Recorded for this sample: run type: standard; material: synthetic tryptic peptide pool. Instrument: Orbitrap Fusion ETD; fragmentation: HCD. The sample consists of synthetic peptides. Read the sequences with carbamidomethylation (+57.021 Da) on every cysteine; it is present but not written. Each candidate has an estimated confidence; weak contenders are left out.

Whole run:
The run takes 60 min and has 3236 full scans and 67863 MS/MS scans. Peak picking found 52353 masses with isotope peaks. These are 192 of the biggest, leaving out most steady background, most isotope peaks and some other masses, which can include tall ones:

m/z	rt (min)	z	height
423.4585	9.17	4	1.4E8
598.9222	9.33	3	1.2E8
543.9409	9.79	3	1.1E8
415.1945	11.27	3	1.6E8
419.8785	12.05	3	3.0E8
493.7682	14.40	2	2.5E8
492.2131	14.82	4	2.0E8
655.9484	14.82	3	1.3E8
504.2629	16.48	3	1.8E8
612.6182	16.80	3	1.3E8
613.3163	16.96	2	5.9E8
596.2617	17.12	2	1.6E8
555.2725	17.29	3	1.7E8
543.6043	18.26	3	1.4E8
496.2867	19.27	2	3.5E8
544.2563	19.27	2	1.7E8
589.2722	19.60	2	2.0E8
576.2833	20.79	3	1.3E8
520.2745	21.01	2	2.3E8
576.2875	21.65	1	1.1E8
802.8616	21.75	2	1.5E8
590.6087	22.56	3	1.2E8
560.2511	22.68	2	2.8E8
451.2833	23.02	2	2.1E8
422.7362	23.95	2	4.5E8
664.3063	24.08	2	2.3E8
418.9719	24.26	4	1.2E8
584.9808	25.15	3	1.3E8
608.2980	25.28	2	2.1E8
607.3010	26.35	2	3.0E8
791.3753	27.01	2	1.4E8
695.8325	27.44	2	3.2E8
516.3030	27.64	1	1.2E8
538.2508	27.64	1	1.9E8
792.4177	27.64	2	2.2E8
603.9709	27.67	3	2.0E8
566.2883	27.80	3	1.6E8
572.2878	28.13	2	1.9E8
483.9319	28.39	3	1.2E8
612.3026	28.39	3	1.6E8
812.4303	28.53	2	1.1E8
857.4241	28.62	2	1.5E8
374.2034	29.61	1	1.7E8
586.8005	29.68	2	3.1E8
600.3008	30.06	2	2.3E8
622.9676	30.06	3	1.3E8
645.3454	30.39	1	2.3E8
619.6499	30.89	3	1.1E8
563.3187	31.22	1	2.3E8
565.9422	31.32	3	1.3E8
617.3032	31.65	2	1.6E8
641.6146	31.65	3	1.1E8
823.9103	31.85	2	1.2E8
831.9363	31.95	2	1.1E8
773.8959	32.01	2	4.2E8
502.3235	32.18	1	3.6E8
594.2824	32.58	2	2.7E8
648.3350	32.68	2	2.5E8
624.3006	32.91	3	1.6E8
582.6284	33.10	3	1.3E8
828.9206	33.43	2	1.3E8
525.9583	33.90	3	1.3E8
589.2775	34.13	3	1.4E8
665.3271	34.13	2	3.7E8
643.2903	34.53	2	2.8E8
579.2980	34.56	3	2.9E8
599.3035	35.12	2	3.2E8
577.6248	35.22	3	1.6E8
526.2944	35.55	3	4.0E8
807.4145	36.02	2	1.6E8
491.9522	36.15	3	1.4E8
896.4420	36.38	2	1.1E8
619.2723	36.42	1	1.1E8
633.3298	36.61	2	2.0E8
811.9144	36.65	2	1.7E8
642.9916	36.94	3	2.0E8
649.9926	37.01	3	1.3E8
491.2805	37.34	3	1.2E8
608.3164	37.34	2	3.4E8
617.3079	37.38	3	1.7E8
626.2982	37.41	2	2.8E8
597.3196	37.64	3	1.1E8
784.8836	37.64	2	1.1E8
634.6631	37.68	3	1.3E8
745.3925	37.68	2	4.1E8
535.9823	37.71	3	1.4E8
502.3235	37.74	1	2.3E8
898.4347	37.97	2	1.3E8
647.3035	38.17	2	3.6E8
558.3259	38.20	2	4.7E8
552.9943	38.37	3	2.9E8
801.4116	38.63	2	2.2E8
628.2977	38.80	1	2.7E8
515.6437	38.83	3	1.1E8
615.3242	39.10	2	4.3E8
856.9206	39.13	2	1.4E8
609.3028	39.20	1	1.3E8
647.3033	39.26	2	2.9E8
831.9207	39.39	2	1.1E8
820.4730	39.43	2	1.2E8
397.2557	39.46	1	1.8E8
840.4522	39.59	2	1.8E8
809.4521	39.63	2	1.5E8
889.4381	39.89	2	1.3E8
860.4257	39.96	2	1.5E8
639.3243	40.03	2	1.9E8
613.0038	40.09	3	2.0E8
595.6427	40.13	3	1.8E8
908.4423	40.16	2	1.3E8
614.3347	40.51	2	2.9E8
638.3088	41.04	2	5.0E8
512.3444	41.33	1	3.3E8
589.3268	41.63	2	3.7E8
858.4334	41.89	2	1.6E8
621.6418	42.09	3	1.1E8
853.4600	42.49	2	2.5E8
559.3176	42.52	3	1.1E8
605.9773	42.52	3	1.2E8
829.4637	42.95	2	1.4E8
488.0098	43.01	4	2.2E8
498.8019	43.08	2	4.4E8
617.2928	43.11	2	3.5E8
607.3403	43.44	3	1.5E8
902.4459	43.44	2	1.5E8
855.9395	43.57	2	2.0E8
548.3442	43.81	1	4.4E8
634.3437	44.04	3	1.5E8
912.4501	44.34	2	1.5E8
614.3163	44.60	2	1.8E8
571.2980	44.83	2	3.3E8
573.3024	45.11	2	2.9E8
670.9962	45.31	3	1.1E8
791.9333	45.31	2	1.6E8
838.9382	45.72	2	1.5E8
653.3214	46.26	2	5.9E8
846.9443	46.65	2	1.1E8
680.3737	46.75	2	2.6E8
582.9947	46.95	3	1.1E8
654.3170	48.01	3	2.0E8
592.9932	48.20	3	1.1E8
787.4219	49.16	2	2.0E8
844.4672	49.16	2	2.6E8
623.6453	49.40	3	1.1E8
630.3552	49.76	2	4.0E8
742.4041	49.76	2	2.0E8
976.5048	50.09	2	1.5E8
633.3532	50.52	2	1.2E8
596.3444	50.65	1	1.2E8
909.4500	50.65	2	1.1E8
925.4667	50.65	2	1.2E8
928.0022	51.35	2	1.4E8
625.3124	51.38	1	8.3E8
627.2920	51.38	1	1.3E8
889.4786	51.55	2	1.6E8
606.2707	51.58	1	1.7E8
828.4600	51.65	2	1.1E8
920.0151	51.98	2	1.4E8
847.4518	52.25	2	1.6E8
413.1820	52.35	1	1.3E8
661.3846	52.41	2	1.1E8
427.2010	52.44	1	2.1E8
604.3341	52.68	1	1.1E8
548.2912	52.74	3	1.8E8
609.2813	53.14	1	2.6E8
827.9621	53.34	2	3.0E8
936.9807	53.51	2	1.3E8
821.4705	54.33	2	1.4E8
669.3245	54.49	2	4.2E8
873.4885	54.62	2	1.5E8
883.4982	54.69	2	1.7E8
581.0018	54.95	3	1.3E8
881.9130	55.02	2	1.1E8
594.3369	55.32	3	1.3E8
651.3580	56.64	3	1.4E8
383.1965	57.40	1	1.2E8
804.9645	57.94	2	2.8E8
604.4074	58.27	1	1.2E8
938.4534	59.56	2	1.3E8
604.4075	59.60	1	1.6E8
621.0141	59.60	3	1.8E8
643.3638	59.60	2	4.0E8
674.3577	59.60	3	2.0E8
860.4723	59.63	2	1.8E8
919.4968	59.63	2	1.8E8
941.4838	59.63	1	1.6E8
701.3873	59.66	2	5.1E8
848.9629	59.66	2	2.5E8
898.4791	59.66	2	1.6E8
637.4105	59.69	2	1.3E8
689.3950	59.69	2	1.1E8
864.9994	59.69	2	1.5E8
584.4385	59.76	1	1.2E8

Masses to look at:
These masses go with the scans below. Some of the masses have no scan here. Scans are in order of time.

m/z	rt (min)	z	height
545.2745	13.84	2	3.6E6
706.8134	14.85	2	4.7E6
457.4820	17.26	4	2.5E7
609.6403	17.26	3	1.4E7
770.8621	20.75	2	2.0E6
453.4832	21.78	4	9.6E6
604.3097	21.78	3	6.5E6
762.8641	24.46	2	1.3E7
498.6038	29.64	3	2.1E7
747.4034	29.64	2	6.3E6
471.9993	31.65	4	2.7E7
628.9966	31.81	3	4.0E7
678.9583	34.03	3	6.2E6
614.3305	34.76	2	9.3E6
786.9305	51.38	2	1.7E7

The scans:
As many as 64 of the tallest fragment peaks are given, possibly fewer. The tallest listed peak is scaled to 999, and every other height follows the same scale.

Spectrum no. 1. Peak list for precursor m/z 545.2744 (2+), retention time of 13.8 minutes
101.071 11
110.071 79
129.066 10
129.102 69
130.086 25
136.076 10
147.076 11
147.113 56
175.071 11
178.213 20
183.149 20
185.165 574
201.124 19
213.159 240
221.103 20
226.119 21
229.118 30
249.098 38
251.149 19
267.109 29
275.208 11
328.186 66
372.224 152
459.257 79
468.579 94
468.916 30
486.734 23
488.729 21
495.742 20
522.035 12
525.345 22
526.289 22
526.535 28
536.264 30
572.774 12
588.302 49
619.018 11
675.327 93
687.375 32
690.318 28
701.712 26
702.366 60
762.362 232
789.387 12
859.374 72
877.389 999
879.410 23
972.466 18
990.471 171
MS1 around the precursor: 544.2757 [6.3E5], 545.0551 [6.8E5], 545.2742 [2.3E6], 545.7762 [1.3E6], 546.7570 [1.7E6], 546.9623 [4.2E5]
Peptide: VLDSSESPQK
How sure: 99%
Annotated peaks: imm. Q (101.07); y1-H2O (129.10); y1-NH3 (130.09); internal SS-CO (147.08); y1 (147.11); internal SS (175.07); a2 (185.17); internal LD-CO (201.12); b2 (213.16); internal PQ (226.12); internal LD (229.12); b3 (328.19); y3 (372.22); y4 (459.26); y9-H2O^2+ (486.73); y9^2+ (495.74); p-H2O^2+ (536.26); y5 (588.30); y6 (675.33); y7 (762.36); y8-H2O (859.37); y8 (877.39); y9-H2O (972.47); y9 (990.47)

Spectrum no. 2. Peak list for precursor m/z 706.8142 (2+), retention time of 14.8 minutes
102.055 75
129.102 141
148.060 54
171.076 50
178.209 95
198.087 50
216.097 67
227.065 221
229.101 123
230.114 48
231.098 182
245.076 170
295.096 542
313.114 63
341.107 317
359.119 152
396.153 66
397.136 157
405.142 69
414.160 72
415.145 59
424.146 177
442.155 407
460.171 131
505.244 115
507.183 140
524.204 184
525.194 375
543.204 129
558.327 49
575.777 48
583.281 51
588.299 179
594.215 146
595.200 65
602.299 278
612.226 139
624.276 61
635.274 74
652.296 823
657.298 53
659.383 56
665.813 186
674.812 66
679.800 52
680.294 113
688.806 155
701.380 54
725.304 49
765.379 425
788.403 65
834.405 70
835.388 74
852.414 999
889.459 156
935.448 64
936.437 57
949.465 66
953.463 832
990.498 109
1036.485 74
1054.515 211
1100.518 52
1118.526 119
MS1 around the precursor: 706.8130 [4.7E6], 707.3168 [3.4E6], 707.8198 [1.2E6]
Peptide: EDNTTSIKTQM[+15.9949]E
How sure: 99%
Annotated peaks: a1 (102.06); y1 (148.06); internal NT-H2O (198.09); internal NT (216.10); b2-H2O (227.07); internal TQ (230.11); y2-CH4SO (231.10); b2 (245.08); y2 (295.10); b3-H2O (341.11); b3 (359.12); y3-H2O (405.14); b4-H2O (442.16); b4 (460.17); internal KTQM[+15.9949] (505.24); y4-NH3 (507.18); y4 (524.20); b5-H2O (543.20); y10-H2O^2+ (575.78); y5-CH4SO (588.30); b11-H2O^2+ (624.28); y5-NH3 (635.27); y5 (652.30); p-CH4SO^2+ (674.81); y6-CH4SO (701.38); y6 (765.38); y7-H2O (834.41); y7-NH3 (835.39); y7 (852.41); y8-CH4SO (889.46); y8-H2O (935.45); y8-NH3 (936.44); y8 (953.46); y9-CH4SO (990.50); y9-H2O (1036.49); y9 (1054.52); b10-H2O (1100.52); b10 (1118.53)

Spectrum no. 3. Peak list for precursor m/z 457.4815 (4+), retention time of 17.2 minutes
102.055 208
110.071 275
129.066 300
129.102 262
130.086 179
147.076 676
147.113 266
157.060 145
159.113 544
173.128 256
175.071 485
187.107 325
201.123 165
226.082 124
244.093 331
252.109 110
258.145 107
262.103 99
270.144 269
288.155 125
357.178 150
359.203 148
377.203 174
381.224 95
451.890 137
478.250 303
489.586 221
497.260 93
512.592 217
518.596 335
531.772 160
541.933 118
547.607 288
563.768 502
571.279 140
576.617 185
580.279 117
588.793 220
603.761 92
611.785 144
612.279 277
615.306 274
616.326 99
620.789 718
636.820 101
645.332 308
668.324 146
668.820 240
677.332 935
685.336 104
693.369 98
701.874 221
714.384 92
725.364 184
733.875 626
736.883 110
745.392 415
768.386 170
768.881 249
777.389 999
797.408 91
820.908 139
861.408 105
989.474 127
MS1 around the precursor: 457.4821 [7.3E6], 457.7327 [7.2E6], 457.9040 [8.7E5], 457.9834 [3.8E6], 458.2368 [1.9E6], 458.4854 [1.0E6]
Peptide: VSSSLINHQM[+15.9949]VHTTEK
How sure: 99%
Annotated peaks: imm. E (102.06); imm. H (110.07); y1-H2O (129.10); y1-NH3 (130.09); internal SS-CO (147.08); y1 (147.11); internal SS-H2O (157.06); a2 (159.11); internal SL-CO (173.13); internal SS (175.07); b2 (187.11); internal SL (201.12); internal SSS-H2O (244.09); internal NH (252.11); y2-H2O (258.15); internal SSS (262.10); internal SSL-H2O (270.14); internal SSL (288.16); y3 (377.20); y11^3+ (451.89); y4 (478.25); y12^3+ (489.59); y13^3+ (518.60); y9-CH4SO^2+ (531.77); y14^3+ (547.61); y9^2+ (563.77); y15^3+ (576.62); y10-CH4SO^2+ (588.79); y10-H2O^2+ (611.79); y10-NH3^2+ (612.28); y5 (615.31); y10^2+ (620.79); y11-CH4SO^2+ (645.33); y11-H2O^2+ (668.32); y11-NH3^2+ (668.82); y11^2+ (677.33); y12-CH4SO^2+ (701.87); y6 (714.38); y12-NH3^2+ (725.36); y12^2+ (733.88); y13-CH4SO^2+ (745.39); y13-H2O^2+ (768.39); y13-NH3^2+ (768.88); y13^2+ (777.39); y7-CH4SO (797.41); y14^2+ (820.91); y7 (861.41); y8 (989.47)

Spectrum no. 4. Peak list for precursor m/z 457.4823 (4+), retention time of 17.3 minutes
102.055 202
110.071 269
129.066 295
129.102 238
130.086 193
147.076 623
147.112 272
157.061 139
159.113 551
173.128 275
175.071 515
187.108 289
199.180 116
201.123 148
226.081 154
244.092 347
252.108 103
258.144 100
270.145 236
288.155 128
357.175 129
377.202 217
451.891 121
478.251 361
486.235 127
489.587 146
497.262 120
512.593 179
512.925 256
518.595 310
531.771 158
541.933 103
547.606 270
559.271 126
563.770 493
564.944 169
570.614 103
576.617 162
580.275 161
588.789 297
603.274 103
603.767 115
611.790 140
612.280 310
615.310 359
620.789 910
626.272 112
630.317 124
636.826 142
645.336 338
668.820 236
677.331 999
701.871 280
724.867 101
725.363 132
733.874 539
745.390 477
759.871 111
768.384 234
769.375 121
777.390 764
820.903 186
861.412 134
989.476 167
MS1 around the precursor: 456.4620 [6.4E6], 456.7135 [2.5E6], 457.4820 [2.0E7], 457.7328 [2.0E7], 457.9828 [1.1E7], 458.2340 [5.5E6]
The same precursor as scan 3 and at about the same time. Shared peaks include scan 3's y11^3+, y12^2+, y12^3+, y13^2+, y13^3+, y14^2+, y14^3+ and y15^3+.
Peptide: VSSSLINHQM[+15.9949]VHTTEK
How sure: 99%
Annotated peaks: imm. E (102.06); imm. H (110.07); y1-H2O (129.10); y1-NH3 (130.09); internal SS-CO (147.08); y1 (147.11); internal SS-H2O (157.06); a2 (159.11); internal SL-CO (173.13); internal SS (175.07); b2 (187.11); internal SL (201.12); internal NH (252.11); y2-H2O (258.14); internal SSL-H2O (270.15); internal SSL (288.16); y3 (377.20); y11^3+ (451.89); y4 (478.25); y8-H2O^2+ (486.24); y12^3+ (489.59); y13^3+ (518.60); y9-CH4SO^2+ (531.77); y14^3+ (547.61); y9^2+ (563.77); y15^3+ (576.62); y10-CH4SO^2+ (588.79); y10-H2O^2+ (611.79); y10-NH3^2+ (612.28); y5 (615.31); y10^2+ (620.79); y11-CH4SO^2+ (645.34); y11-NH3^2+ (668.82); y11^2+ (677.33); y12-CH4SO^2+ (701.87); y12-H2O^2+ (724.87); y12-NH3^2+ (725.36); y12^2+ (733.87); y13-CH4SO^2+ (745.39); y13-H2O^2+ (768.38); y13^2+ (777.39); y14^2+ (820.90); y7 (861.41); y8 (989.48)

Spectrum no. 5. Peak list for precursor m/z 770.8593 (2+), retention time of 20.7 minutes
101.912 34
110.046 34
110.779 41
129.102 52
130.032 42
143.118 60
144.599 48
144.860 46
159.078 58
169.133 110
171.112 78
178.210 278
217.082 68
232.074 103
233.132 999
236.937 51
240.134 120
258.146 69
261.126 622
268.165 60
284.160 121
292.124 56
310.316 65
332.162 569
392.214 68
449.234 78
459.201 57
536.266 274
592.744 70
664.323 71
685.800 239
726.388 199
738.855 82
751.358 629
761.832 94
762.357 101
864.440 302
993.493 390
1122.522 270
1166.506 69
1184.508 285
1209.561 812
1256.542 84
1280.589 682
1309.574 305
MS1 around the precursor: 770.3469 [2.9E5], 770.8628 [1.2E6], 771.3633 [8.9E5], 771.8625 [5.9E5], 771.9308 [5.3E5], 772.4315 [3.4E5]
Peptide: M[+15.9949]LASEELSQSGGSTK
How sure: 99%
Annotated peaks: y1-H2O (129.10); internal AS (159.08); internal SE (217.08); a2 (233.13); b2 (261.13); b3-CH4SO (268.17); b3 (332.16); y4 (392.21); y5 (449.23); internal SEEL (459.20); y6 (536.27); y7 (664.32); p-CH4SO^2+ (738.86); y8 (751.36); p-NH3^2+ (762.36); y9 (864.44); y10 (993.49); y11 (1122.52); y12 (1209.56); y13 (1280.59)

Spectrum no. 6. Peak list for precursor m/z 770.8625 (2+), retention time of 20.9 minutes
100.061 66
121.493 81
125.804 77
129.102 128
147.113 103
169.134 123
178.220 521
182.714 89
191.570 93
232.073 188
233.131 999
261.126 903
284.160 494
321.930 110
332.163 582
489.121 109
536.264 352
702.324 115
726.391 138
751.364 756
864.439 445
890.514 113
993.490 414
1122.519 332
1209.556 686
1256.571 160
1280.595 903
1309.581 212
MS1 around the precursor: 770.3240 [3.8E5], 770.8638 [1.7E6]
The same precursor as scan 5 and at about the same time. Recurring here: that scan's b3, y6, y8, y9, y10, y11, y12 and y13.
Peptide: M[+15.9949]LASEELSQSGGSTK
How sure: 99%
Annotated peaks: y1-H2O (129.10); y1 (147.11); a2 (233.13); b2 (261.13); b3 (332.16); y6 (536.26); y8 (751.36); y9 (864.44); y10 (993.49); y11 (1122.52); y12 (1209.56); y13 (1280.60)

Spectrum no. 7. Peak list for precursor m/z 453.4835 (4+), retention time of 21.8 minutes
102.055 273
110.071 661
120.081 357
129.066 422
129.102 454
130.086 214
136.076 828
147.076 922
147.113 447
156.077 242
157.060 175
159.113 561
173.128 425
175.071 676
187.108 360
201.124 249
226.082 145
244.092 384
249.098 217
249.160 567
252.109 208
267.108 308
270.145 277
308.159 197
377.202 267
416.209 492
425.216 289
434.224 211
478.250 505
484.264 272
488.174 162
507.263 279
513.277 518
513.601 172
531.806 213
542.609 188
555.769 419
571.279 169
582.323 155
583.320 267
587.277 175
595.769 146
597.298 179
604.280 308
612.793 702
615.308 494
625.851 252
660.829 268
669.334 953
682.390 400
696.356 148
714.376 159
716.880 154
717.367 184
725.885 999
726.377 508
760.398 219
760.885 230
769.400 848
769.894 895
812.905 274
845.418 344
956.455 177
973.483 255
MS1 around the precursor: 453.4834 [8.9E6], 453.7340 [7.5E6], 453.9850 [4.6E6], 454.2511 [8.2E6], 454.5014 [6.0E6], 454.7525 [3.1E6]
Against scan 3, the neutral mass is about 15.99 Da lighter. Recurring here: scan 3's b2, y1, y3, y4, y5 and y6. Shifted by that mass, divided by the ion's charge: that scan's y7 to 845.42, y8 to 973.48, y9^2+ to 555.77, y10^2+ to 612.79, y11^2+ to 669.33.
Peptide: VSSSLINHQMVHTTEK
How sure: 99%
Annotated peaks: imm. E (102.06); imm. H (110.07); y1-H2O (129.10); y1-NH3 (130.09); internal SS-CO (147.08); y1 (147.11); internal SS-H2O (157.06); a2 (159.11); internal SL-CO (173.13); internal SS (175.07); b2 (187.11); internal SL (201.12); internal NH (252.11); y5^2+ (308.16); y3 (377.20); y4 (478.25); y9^2+ (555.77); y15^3+ (571.28); y5-H2O (597.30); y10-NH3^2+ (604.28); y10^2+ (612.79); y5 (615.31); y11-NH3^2+ (660.83); y11^2+ (669.33); y6-H2O (696.36); y6 (714.38); y12-H2O^2+ (716.88); y12-NH3^2+ (717.37); y12^2+ (725.89); y12^2+ isotope (726.38); y13-H2O^2+ (760.40); y13-NH3^2+ (760.89); y13^2+ (769.40); y13^2+ isotope (769.89); y14^2+ (812.91); y7 (845.42); y8-NH3 (956.46); y8 (973.48)

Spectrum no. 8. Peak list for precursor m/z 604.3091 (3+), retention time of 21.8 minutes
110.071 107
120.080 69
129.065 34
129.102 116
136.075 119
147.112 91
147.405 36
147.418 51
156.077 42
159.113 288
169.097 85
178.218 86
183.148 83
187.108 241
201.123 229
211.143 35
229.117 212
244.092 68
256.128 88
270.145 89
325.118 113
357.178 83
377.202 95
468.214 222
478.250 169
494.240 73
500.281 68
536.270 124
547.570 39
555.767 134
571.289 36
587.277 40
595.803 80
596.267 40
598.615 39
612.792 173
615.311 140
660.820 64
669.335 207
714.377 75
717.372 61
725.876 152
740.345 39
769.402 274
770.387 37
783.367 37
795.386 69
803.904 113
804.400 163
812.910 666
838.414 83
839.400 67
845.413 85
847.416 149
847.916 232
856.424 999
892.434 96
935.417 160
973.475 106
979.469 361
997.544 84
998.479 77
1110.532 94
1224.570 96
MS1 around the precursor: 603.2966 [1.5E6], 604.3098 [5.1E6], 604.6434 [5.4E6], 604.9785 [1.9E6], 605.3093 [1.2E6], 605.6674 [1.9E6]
Same neutral mass as scan 7, at another charge and at about the same time. Recurring here: scan 7's y7, y8, y9^2+, y10^2+, y11^2+, y12^2+, y14^2+ and y15^3+.
Peptide: VSSSLINHQMVHTTEK
How sure: 99%
Annotated peaks: imm. H (110.07); y1-H2O (129.10); y1 (147.11); a2 (159.11); b2-H2O (169.10); b2 (187.11); internal SL (201.12); b3-H2O (256.13); y3 (377.20); y4 (478.25); y9^2+ (555.77); y15^3+ (571.29); y10^2+ (612.79); y5 (615.31); y11-NH3^2+ (660.82); y11^2+ (669.34); y6 (714.38); y12^2+ (725.88); y14-H2O^2+ (803.90); y14-NH3^2+ (804.40); y14^2+ (812.91); y7 (845.41); y15-H2O^2+ (847.42); y15-NH3^2+ (847.92); y15^2+ (856.42); y8 (973.48); y9 (1110.53); y10 (1224.57)

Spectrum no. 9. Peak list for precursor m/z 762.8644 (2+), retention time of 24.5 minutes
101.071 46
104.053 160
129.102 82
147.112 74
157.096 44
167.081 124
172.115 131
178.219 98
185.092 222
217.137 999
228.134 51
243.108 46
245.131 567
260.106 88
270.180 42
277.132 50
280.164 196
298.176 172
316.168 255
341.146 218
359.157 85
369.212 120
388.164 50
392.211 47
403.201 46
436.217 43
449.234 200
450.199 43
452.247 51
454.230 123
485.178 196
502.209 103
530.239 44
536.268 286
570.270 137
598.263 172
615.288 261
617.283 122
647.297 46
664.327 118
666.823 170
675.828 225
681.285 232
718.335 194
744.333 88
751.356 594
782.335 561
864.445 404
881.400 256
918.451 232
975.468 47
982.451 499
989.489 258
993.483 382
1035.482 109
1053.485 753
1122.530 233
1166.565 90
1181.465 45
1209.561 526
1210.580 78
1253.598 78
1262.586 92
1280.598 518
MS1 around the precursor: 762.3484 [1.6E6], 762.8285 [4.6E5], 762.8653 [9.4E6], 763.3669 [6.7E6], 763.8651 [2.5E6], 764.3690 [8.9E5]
Compared with scan 5, this peptide measures about 15.99 Da lighter. The peaks in common include that scan's y6, y7, y8, y9, y10, y11, y12 and y13. Shifted by that mass: that scan's b2 to 245.13, b3 to 316.17.
Peptide: MLASEELSQSGGSTK
How sure: 99%
Annotated peaks: imm. Q (101.07); imm. M (104.05); y1-H2O (129.10); y1 (147.11); a2 (217.14); b2 (245.13); b3 (316.17); y4 (392.21); b4 (403.20); y5 (449.23); y6 (536.27); y7-NH3 (647.30); y7 (664.33); y8 (751.36); y9 (864.45); y10-H2O (975.47); y10 (993.48); y11 (1122.53); y12 (1209.56); y12 isotope (1210.58); y13-H2O (1262.59); y13 (1280.60)

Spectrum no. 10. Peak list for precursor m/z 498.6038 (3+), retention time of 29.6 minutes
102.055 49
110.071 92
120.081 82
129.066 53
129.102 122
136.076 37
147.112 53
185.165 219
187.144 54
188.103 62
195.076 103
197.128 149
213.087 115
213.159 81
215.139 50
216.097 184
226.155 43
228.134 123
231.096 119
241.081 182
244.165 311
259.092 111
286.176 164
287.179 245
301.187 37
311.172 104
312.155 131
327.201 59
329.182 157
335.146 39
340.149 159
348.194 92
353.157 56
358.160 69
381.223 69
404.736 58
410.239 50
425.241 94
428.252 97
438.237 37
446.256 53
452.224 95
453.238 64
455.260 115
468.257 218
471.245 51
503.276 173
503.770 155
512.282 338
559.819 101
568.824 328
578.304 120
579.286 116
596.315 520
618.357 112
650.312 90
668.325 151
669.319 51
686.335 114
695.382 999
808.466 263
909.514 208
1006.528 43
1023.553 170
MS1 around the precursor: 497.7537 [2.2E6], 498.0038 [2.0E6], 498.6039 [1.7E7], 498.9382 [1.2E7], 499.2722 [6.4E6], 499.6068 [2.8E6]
Peptide: EEVINTLVQSHPK
How sure: 99%
Annotated peaks: a1 (102.06); imm. H (110.07); y1-H2O (129.10); y1 (147.11); internal VI-CO (185.17); internal TL-CO (187.14); internal NT-CO (188.10); internal TL-H2O (197.13); internal VI (213.16); internal TL (215.14); internal NT (216.10); y2-H2O (226.16); internal IN (228.13); a2 (231.10); b2-H2O (241.08); y2 (244.17); b2 (259.09); internal INT-H2O (311.17); internal VIN (327.20); internal INT (329.18); internal QSH-H2O (335.15); b3-H2O (340.15); y6^2+ (348.19); internal QSH (353.16); b3 (358.16); y3 (381.22); y7^2+ (404.74); internal VINT (428.25); y8-H2O^2+ (446.26); internal VQSH (452.22); b4-H2O (453.24); y8^2+ (455.26); y4 (468.26); b4 (471.25); y9-H2O^2+ (503.28); y9-NH3^2+ (503.77); y9^2+ (512.28); y10-H2O^2+ (559.82); y10^2+ (568.82); y5-H2O (578.30); y5-NH3 (579.29); y5 (596.32); y11^2+ (618.36); b6-H2O (668.33); b6-H2O isotope (669.32); b6 (686.34); y6 (695.38); y7 (808.47); y8 (909.51); y9-NH3 (1006.53); y9 (1023.55)

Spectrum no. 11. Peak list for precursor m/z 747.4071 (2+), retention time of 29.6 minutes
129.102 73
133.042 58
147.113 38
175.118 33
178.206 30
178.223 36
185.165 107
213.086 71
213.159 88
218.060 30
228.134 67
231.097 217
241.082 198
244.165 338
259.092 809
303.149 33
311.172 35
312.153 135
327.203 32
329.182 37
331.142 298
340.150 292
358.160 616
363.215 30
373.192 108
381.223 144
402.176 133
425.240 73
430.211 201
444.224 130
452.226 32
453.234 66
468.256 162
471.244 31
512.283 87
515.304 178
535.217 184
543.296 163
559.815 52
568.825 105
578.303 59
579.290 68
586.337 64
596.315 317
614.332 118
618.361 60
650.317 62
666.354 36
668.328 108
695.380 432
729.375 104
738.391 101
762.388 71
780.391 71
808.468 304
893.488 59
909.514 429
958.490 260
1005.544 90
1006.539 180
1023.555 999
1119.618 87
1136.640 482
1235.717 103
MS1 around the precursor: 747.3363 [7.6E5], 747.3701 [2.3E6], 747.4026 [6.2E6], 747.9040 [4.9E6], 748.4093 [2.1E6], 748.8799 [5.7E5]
The same neutral mass as scan 10, in a different charge state and at about the same time. Recurring here: that scan's y5, y6, y7, y8, y9, y9^2+, y10^2+ and y11^2+.
Peptide: EEVINTLVQSHPK
How sure: 90%
Annotated peaks: y1-H2O (129.10); y1 (147.11); internal VI-CO (185.17); internal VI (213.16); internal IN (228.13); a2 (231.10); b2-H2O (241.08); y2 (244.17); b2 (259.09); internal INT-H2O (311.17); internal VIN (327.20); internal INT (329.18); b3-H2O (340.15); b3 (358.16); y3-H2O (363.22); y3 (381.22); internal VQSH (452.23); b4-H2O (453.23); y4 (468.26); b4 (471.24); y9^2+ (512.28); y10-H2O^2+ (559.82); y10^2+ (568.83); y5-H2O (578.30); y5-NH3 (579.29); y5 (596.32); y11^2+ (618.36); b6-H2O (668.33); y6 (695.38); p-H2O^2+ (738.39); y7 (808.47); y8 (909.51); y9-H2O (1005.54); y9-NH3 (1006.54); y9 (1023.56); y10-NH3 (1119.62); y10 (1136.64); y11 (1235.72)

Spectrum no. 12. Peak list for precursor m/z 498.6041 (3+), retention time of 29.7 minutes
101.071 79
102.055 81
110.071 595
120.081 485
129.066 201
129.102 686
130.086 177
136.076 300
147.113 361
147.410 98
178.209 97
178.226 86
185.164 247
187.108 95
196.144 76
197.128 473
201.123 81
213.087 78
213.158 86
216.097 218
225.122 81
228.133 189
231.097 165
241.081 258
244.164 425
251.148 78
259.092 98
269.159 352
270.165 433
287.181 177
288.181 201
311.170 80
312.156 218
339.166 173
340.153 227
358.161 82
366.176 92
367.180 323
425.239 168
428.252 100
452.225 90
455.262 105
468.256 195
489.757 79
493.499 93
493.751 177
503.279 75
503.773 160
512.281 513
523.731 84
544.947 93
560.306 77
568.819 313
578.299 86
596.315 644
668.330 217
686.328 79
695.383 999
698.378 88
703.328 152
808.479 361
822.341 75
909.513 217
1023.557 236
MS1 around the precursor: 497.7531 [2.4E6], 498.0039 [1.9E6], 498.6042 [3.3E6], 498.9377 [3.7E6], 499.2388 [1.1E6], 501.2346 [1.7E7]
The same precursor as scan 10 and at about the same time. The peaks in common include scan 10's y4, y5, y6, y8, y8^2+, y9, y9^2+ and y10^2+.
Peptide: EEVINTLVQSHPK
How sure: 99%
Annotated peaks: imm. Q (101.07); a1 (102.06); imm. H (110.07); y1-H2O (129.10); y1-NH3 (130.09); y1 (147.11); internal VI-CO (185.16); internal VI (213.16); internal NT (216.10); internal IN (228.13); a2 (231.10); b2-H2O (241.08); y2 (244.16); b2 (259.09); b3-H2O (340.15); b3 (358.16); internal VINT (428.25); internal VQSH (452.23); y8^2+ (455.26); y4 (468.26); y9-H2O^2+ (503.28); y9-NH3^2+ (503.77); y9^2+ (512.28); y10-NH3^2+ (560.31); y10^2+ (568.82); y5-H2O (578.30); y5 (596.32); b6-H2O (668.33); b6 (686.33); y6 (695.38); y8 (909.51); y9 (1023.56)

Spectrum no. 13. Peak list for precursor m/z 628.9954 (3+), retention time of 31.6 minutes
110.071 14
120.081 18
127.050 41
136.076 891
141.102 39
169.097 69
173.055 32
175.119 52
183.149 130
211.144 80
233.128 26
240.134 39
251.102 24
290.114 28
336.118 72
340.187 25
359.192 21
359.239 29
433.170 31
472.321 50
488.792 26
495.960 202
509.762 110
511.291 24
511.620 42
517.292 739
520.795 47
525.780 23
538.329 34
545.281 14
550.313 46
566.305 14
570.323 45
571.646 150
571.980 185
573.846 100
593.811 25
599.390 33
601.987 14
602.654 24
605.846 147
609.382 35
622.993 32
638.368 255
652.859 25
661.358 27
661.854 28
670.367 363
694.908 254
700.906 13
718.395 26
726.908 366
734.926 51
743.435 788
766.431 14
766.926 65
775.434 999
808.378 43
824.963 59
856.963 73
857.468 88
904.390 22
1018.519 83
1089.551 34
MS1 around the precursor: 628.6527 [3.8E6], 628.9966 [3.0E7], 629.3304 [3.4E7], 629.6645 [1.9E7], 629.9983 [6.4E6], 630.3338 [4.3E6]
Peptide: GDYPLEAVRM[+15.9949]QHLIAR
How sure: 99%
Annotated peaks: imm. H (110.07); imm. Y (136.08); b2 (173.06); y1 (175.12); internal PL-CO (183.15); internal PL (211.14); b3 (336.12); internal PLE (340.19); y3 (359.24); b4 (433.17); y4 (472.32); y8-CH4SO^2+ (488.79); y13^3+ (517.29); y8^2+ (520.80); y9-CH4SO^2+ (538.33); y9^2+ (570.32); y14^3+ (571.65); y14^3+ isotope (571.98); y10-CH4SO^2+ (573.85); y10^2+ (605.85); y5 (609.38); p-H2O^3+ (622.99); y11-CH4SO^2+ (638.37); y11-H2O^2+ (661.36); y11-NH3^2+ (661.85); y11^2+ (670.37); y12-CH4SO^2+ (694.91); y12-NH3^2+ (718.40); y12^2+ (726.91); y13-CH4SO^2+ (743.44); y13-H2O^2+ (766.43); y13-NH3^2+ (766.93); y13^2+ (775.43); y14-CH4SO^2+ (824.96); y14^2+ (856.96); y14^2+ isotope (857.47)

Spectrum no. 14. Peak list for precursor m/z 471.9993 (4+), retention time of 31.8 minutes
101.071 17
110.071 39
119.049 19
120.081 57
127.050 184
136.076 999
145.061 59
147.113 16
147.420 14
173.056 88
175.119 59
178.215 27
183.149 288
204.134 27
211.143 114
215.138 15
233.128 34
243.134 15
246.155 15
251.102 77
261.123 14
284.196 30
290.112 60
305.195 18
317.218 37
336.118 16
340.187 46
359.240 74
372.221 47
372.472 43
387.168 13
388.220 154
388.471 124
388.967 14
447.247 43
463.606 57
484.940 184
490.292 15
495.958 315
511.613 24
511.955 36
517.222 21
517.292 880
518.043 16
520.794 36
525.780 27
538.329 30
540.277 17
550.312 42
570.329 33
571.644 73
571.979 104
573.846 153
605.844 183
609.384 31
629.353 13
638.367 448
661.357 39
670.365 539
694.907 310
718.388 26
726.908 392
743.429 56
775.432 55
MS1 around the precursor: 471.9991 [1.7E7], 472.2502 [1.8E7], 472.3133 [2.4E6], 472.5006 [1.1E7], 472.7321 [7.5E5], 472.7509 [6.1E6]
Same neutral mass as scan 13, at another charge and at about the same time. Recurring here: that scan's y8^2+, y9^2+, y10^2+, y11^2+, y12^2+, y13^2+, y13^3+ and y14^3+.
Peptide: GDYPLEAVRM[+15.9949]QHLIAR
How sure: 99%
Annotated peaks: imm. Q (101.07); imm. H (110.07); imm. Y (136.08); a2 (145.06); b2 (173.06); y1 (175.12); internal PL-CO (183.15); internal PL (211.14); internal LE-CO (215.14); internal YP-CO (233.13); internal LE (243.13); y2 (246.16); internal YP (261.12); y5^2+ (305.20); b3 (336.12); internal PLE (340.19); y3 (359.24); y13^4+ (388.22); y13^4+ isotope (388.47); y11^3+ (447.25); y12^3+ (484.94); y13^3+ (517.29); y8^2+ (520.79); y9-CH4SO^2+ (538.33); y9^2+ (570.33); y14^3+ (571.64); y14^3+ isotope (571.98); y10-CH4SO^2+ (573.85); y10^2+ (605.84); y5 (609.38); y11-CH4SO^2+ (638.37); y11-H2O^2+ (661.36); y11^2+ (670.37); y12-CH4SO^2+ (694.91); y12-NH3^2+ (718.39); y12^2+ (726.91); y13-CH4SO^2+ (743.43); y13^2+ (775.43)

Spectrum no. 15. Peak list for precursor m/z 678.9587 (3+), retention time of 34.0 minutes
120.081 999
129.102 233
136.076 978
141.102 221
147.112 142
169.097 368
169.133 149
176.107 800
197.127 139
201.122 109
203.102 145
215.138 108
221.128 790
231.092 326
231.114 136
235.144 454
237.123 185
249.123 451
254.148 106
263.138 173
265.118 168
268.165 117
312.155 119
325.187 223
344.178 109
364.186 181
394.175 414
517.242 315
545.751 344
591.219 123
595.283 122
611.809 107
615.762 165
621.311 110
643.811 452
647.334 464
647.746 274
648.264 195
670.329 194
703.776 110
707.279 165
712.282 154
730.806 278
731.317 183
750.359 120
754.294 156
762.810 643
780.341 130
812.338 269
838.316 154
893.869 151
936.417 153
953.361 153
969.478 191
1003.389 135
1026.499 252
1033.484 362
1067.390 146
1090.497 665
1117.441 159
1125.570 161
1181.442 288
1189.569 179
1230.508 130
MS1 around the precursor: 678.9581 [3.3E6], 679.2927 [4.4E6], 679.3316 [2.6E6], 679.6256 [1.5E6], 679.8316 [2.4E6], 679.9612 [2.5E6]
Peptide: FTYVTELNNDMEM[+15.9949]M[+15.9949]HK
How sure: 90%
Annotated peaks: imm. F (120.08); y1-H2O (129.10); imm. Y (136.08); y1 (147.11); internal VT (201.12); internal TE-CO (203.10); a2 (221.13); internal TE (231.09); b2-H2O (231.11); internal YV-CO (235.14); internal TY-CO (237.12); b2 (249.12); internal YV (263.14); internal TY (265.12); internal TEL (344.18); internal TYV (364.19); b3-H2O (394.18); y9^2+ (591.22); y11-NH3^2+ (703.78); y5 (707.28); y11^2+ (712.28); y12-CH4SO^2+ (730.81); y12-CH4SO^2+ isotope (731.32); y12-NH3^2+ (754.29); y12^2+ (762.81); y13-CH4SO^2+ (780.34); y13^2+ (812.34); y6 (838.32); y14^2+ (893.87); y8-CH4SO (1003.39); y8 (1067.39); y9-CH4SO (1117.44); y9 (1181.44); y10-CH4SO (1230.51)

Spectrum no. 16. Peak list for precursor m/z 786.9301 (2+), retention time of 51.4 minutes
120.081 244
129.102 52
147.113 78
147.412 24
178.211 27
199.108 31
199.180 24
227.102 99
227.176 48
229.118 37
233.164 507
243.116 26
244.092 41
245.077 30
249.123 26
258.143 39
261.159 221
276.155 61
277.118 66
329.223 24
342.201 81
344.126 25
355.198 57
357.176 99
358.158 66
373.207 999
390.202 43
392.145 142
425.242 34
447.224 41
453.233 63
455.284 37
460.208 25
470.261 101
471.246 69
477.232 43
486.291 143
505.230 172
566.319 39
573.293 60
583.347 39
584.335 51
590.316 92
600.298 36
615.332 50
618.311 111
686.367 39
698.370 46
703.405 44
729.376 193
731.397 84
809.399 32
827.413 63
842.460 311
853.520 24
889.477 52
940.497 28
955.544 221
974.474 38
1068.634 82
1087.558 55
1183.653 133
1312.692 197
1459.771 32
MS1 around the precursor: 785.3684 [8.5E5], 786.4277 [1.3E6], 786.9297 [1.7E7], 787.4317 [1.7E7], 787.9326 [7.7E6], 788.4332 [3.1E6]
Peptide: LFEDLLLNEIPEK
How sure: 99%
Annotated peaks: imm. F (120.08); y1-H2O (129.10); y1 (147.11); internal PE-CO (199.11); internal LL-CO (199.18); internal PE (227.10); internal LL (227.18); internal DL (229.12); a2 (233.16); internal NE (244.09); internal ED (245.08); internal FE-CO (249.12); y2-H2O (258.14); b2 (261.16); y2 (276.16); internal FE (277.12); internal DLL (342.20); y3-H2O (355.20); internal LNE (357.18); internal EDL (358.16); y3 (373.21); b3 (390.20); internal FED (392.15); internal DLLL (455.28); internal LLNE (470.26); internal EDLL (471.25); a4 (477.23); y4 (486.29); b4 (505.23); a5 (590.32); b5-H2O (600.30); y5 (615.33); b5 (618.31); a6 (703.41); y6 (729.38); b6 (731.40); y7 (842.46); y8 (955.54); y9 (1068.63); b9 (1087.56); y10 (1183.65); y11 (1312.69); y12 (1459.77)

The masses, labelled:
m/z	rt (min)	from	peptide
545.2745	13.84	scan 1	VLDSSESPQK
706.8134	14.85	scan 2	EDNTTSIKTQM[+15.9949]E
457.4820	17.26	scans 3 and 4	VSSSLINHQM[+15.9949]VHTTEK
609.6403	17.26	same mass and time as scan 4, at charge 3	VSSSLINHQM[+15.9949]VHTTEK
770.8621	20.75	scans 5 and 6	M[+15.9949]LASEELSQSGGSTK
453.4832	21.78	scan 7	VSSSLINHQMVHTTEK
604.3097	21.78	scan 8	VSSSLINHQMVHTTEK
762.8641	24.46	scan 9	MLASEELSQSGGSTK
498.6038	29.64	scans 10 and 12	EEVINTLVQSHPK
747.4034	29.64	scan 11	EEVINTLVQSHPK
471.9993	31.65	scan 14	GDYPLEAVRM[+15.9949]QHLIAR
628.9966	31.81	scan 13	GDYPLEAVRM[+15.9949]QHLIAR
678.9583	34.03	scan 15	FTYVTELNNDMEM[+15.9949]M[+15.9949]HK
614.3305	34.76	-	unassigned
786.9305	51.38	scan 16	LFEDLLLNEIPEK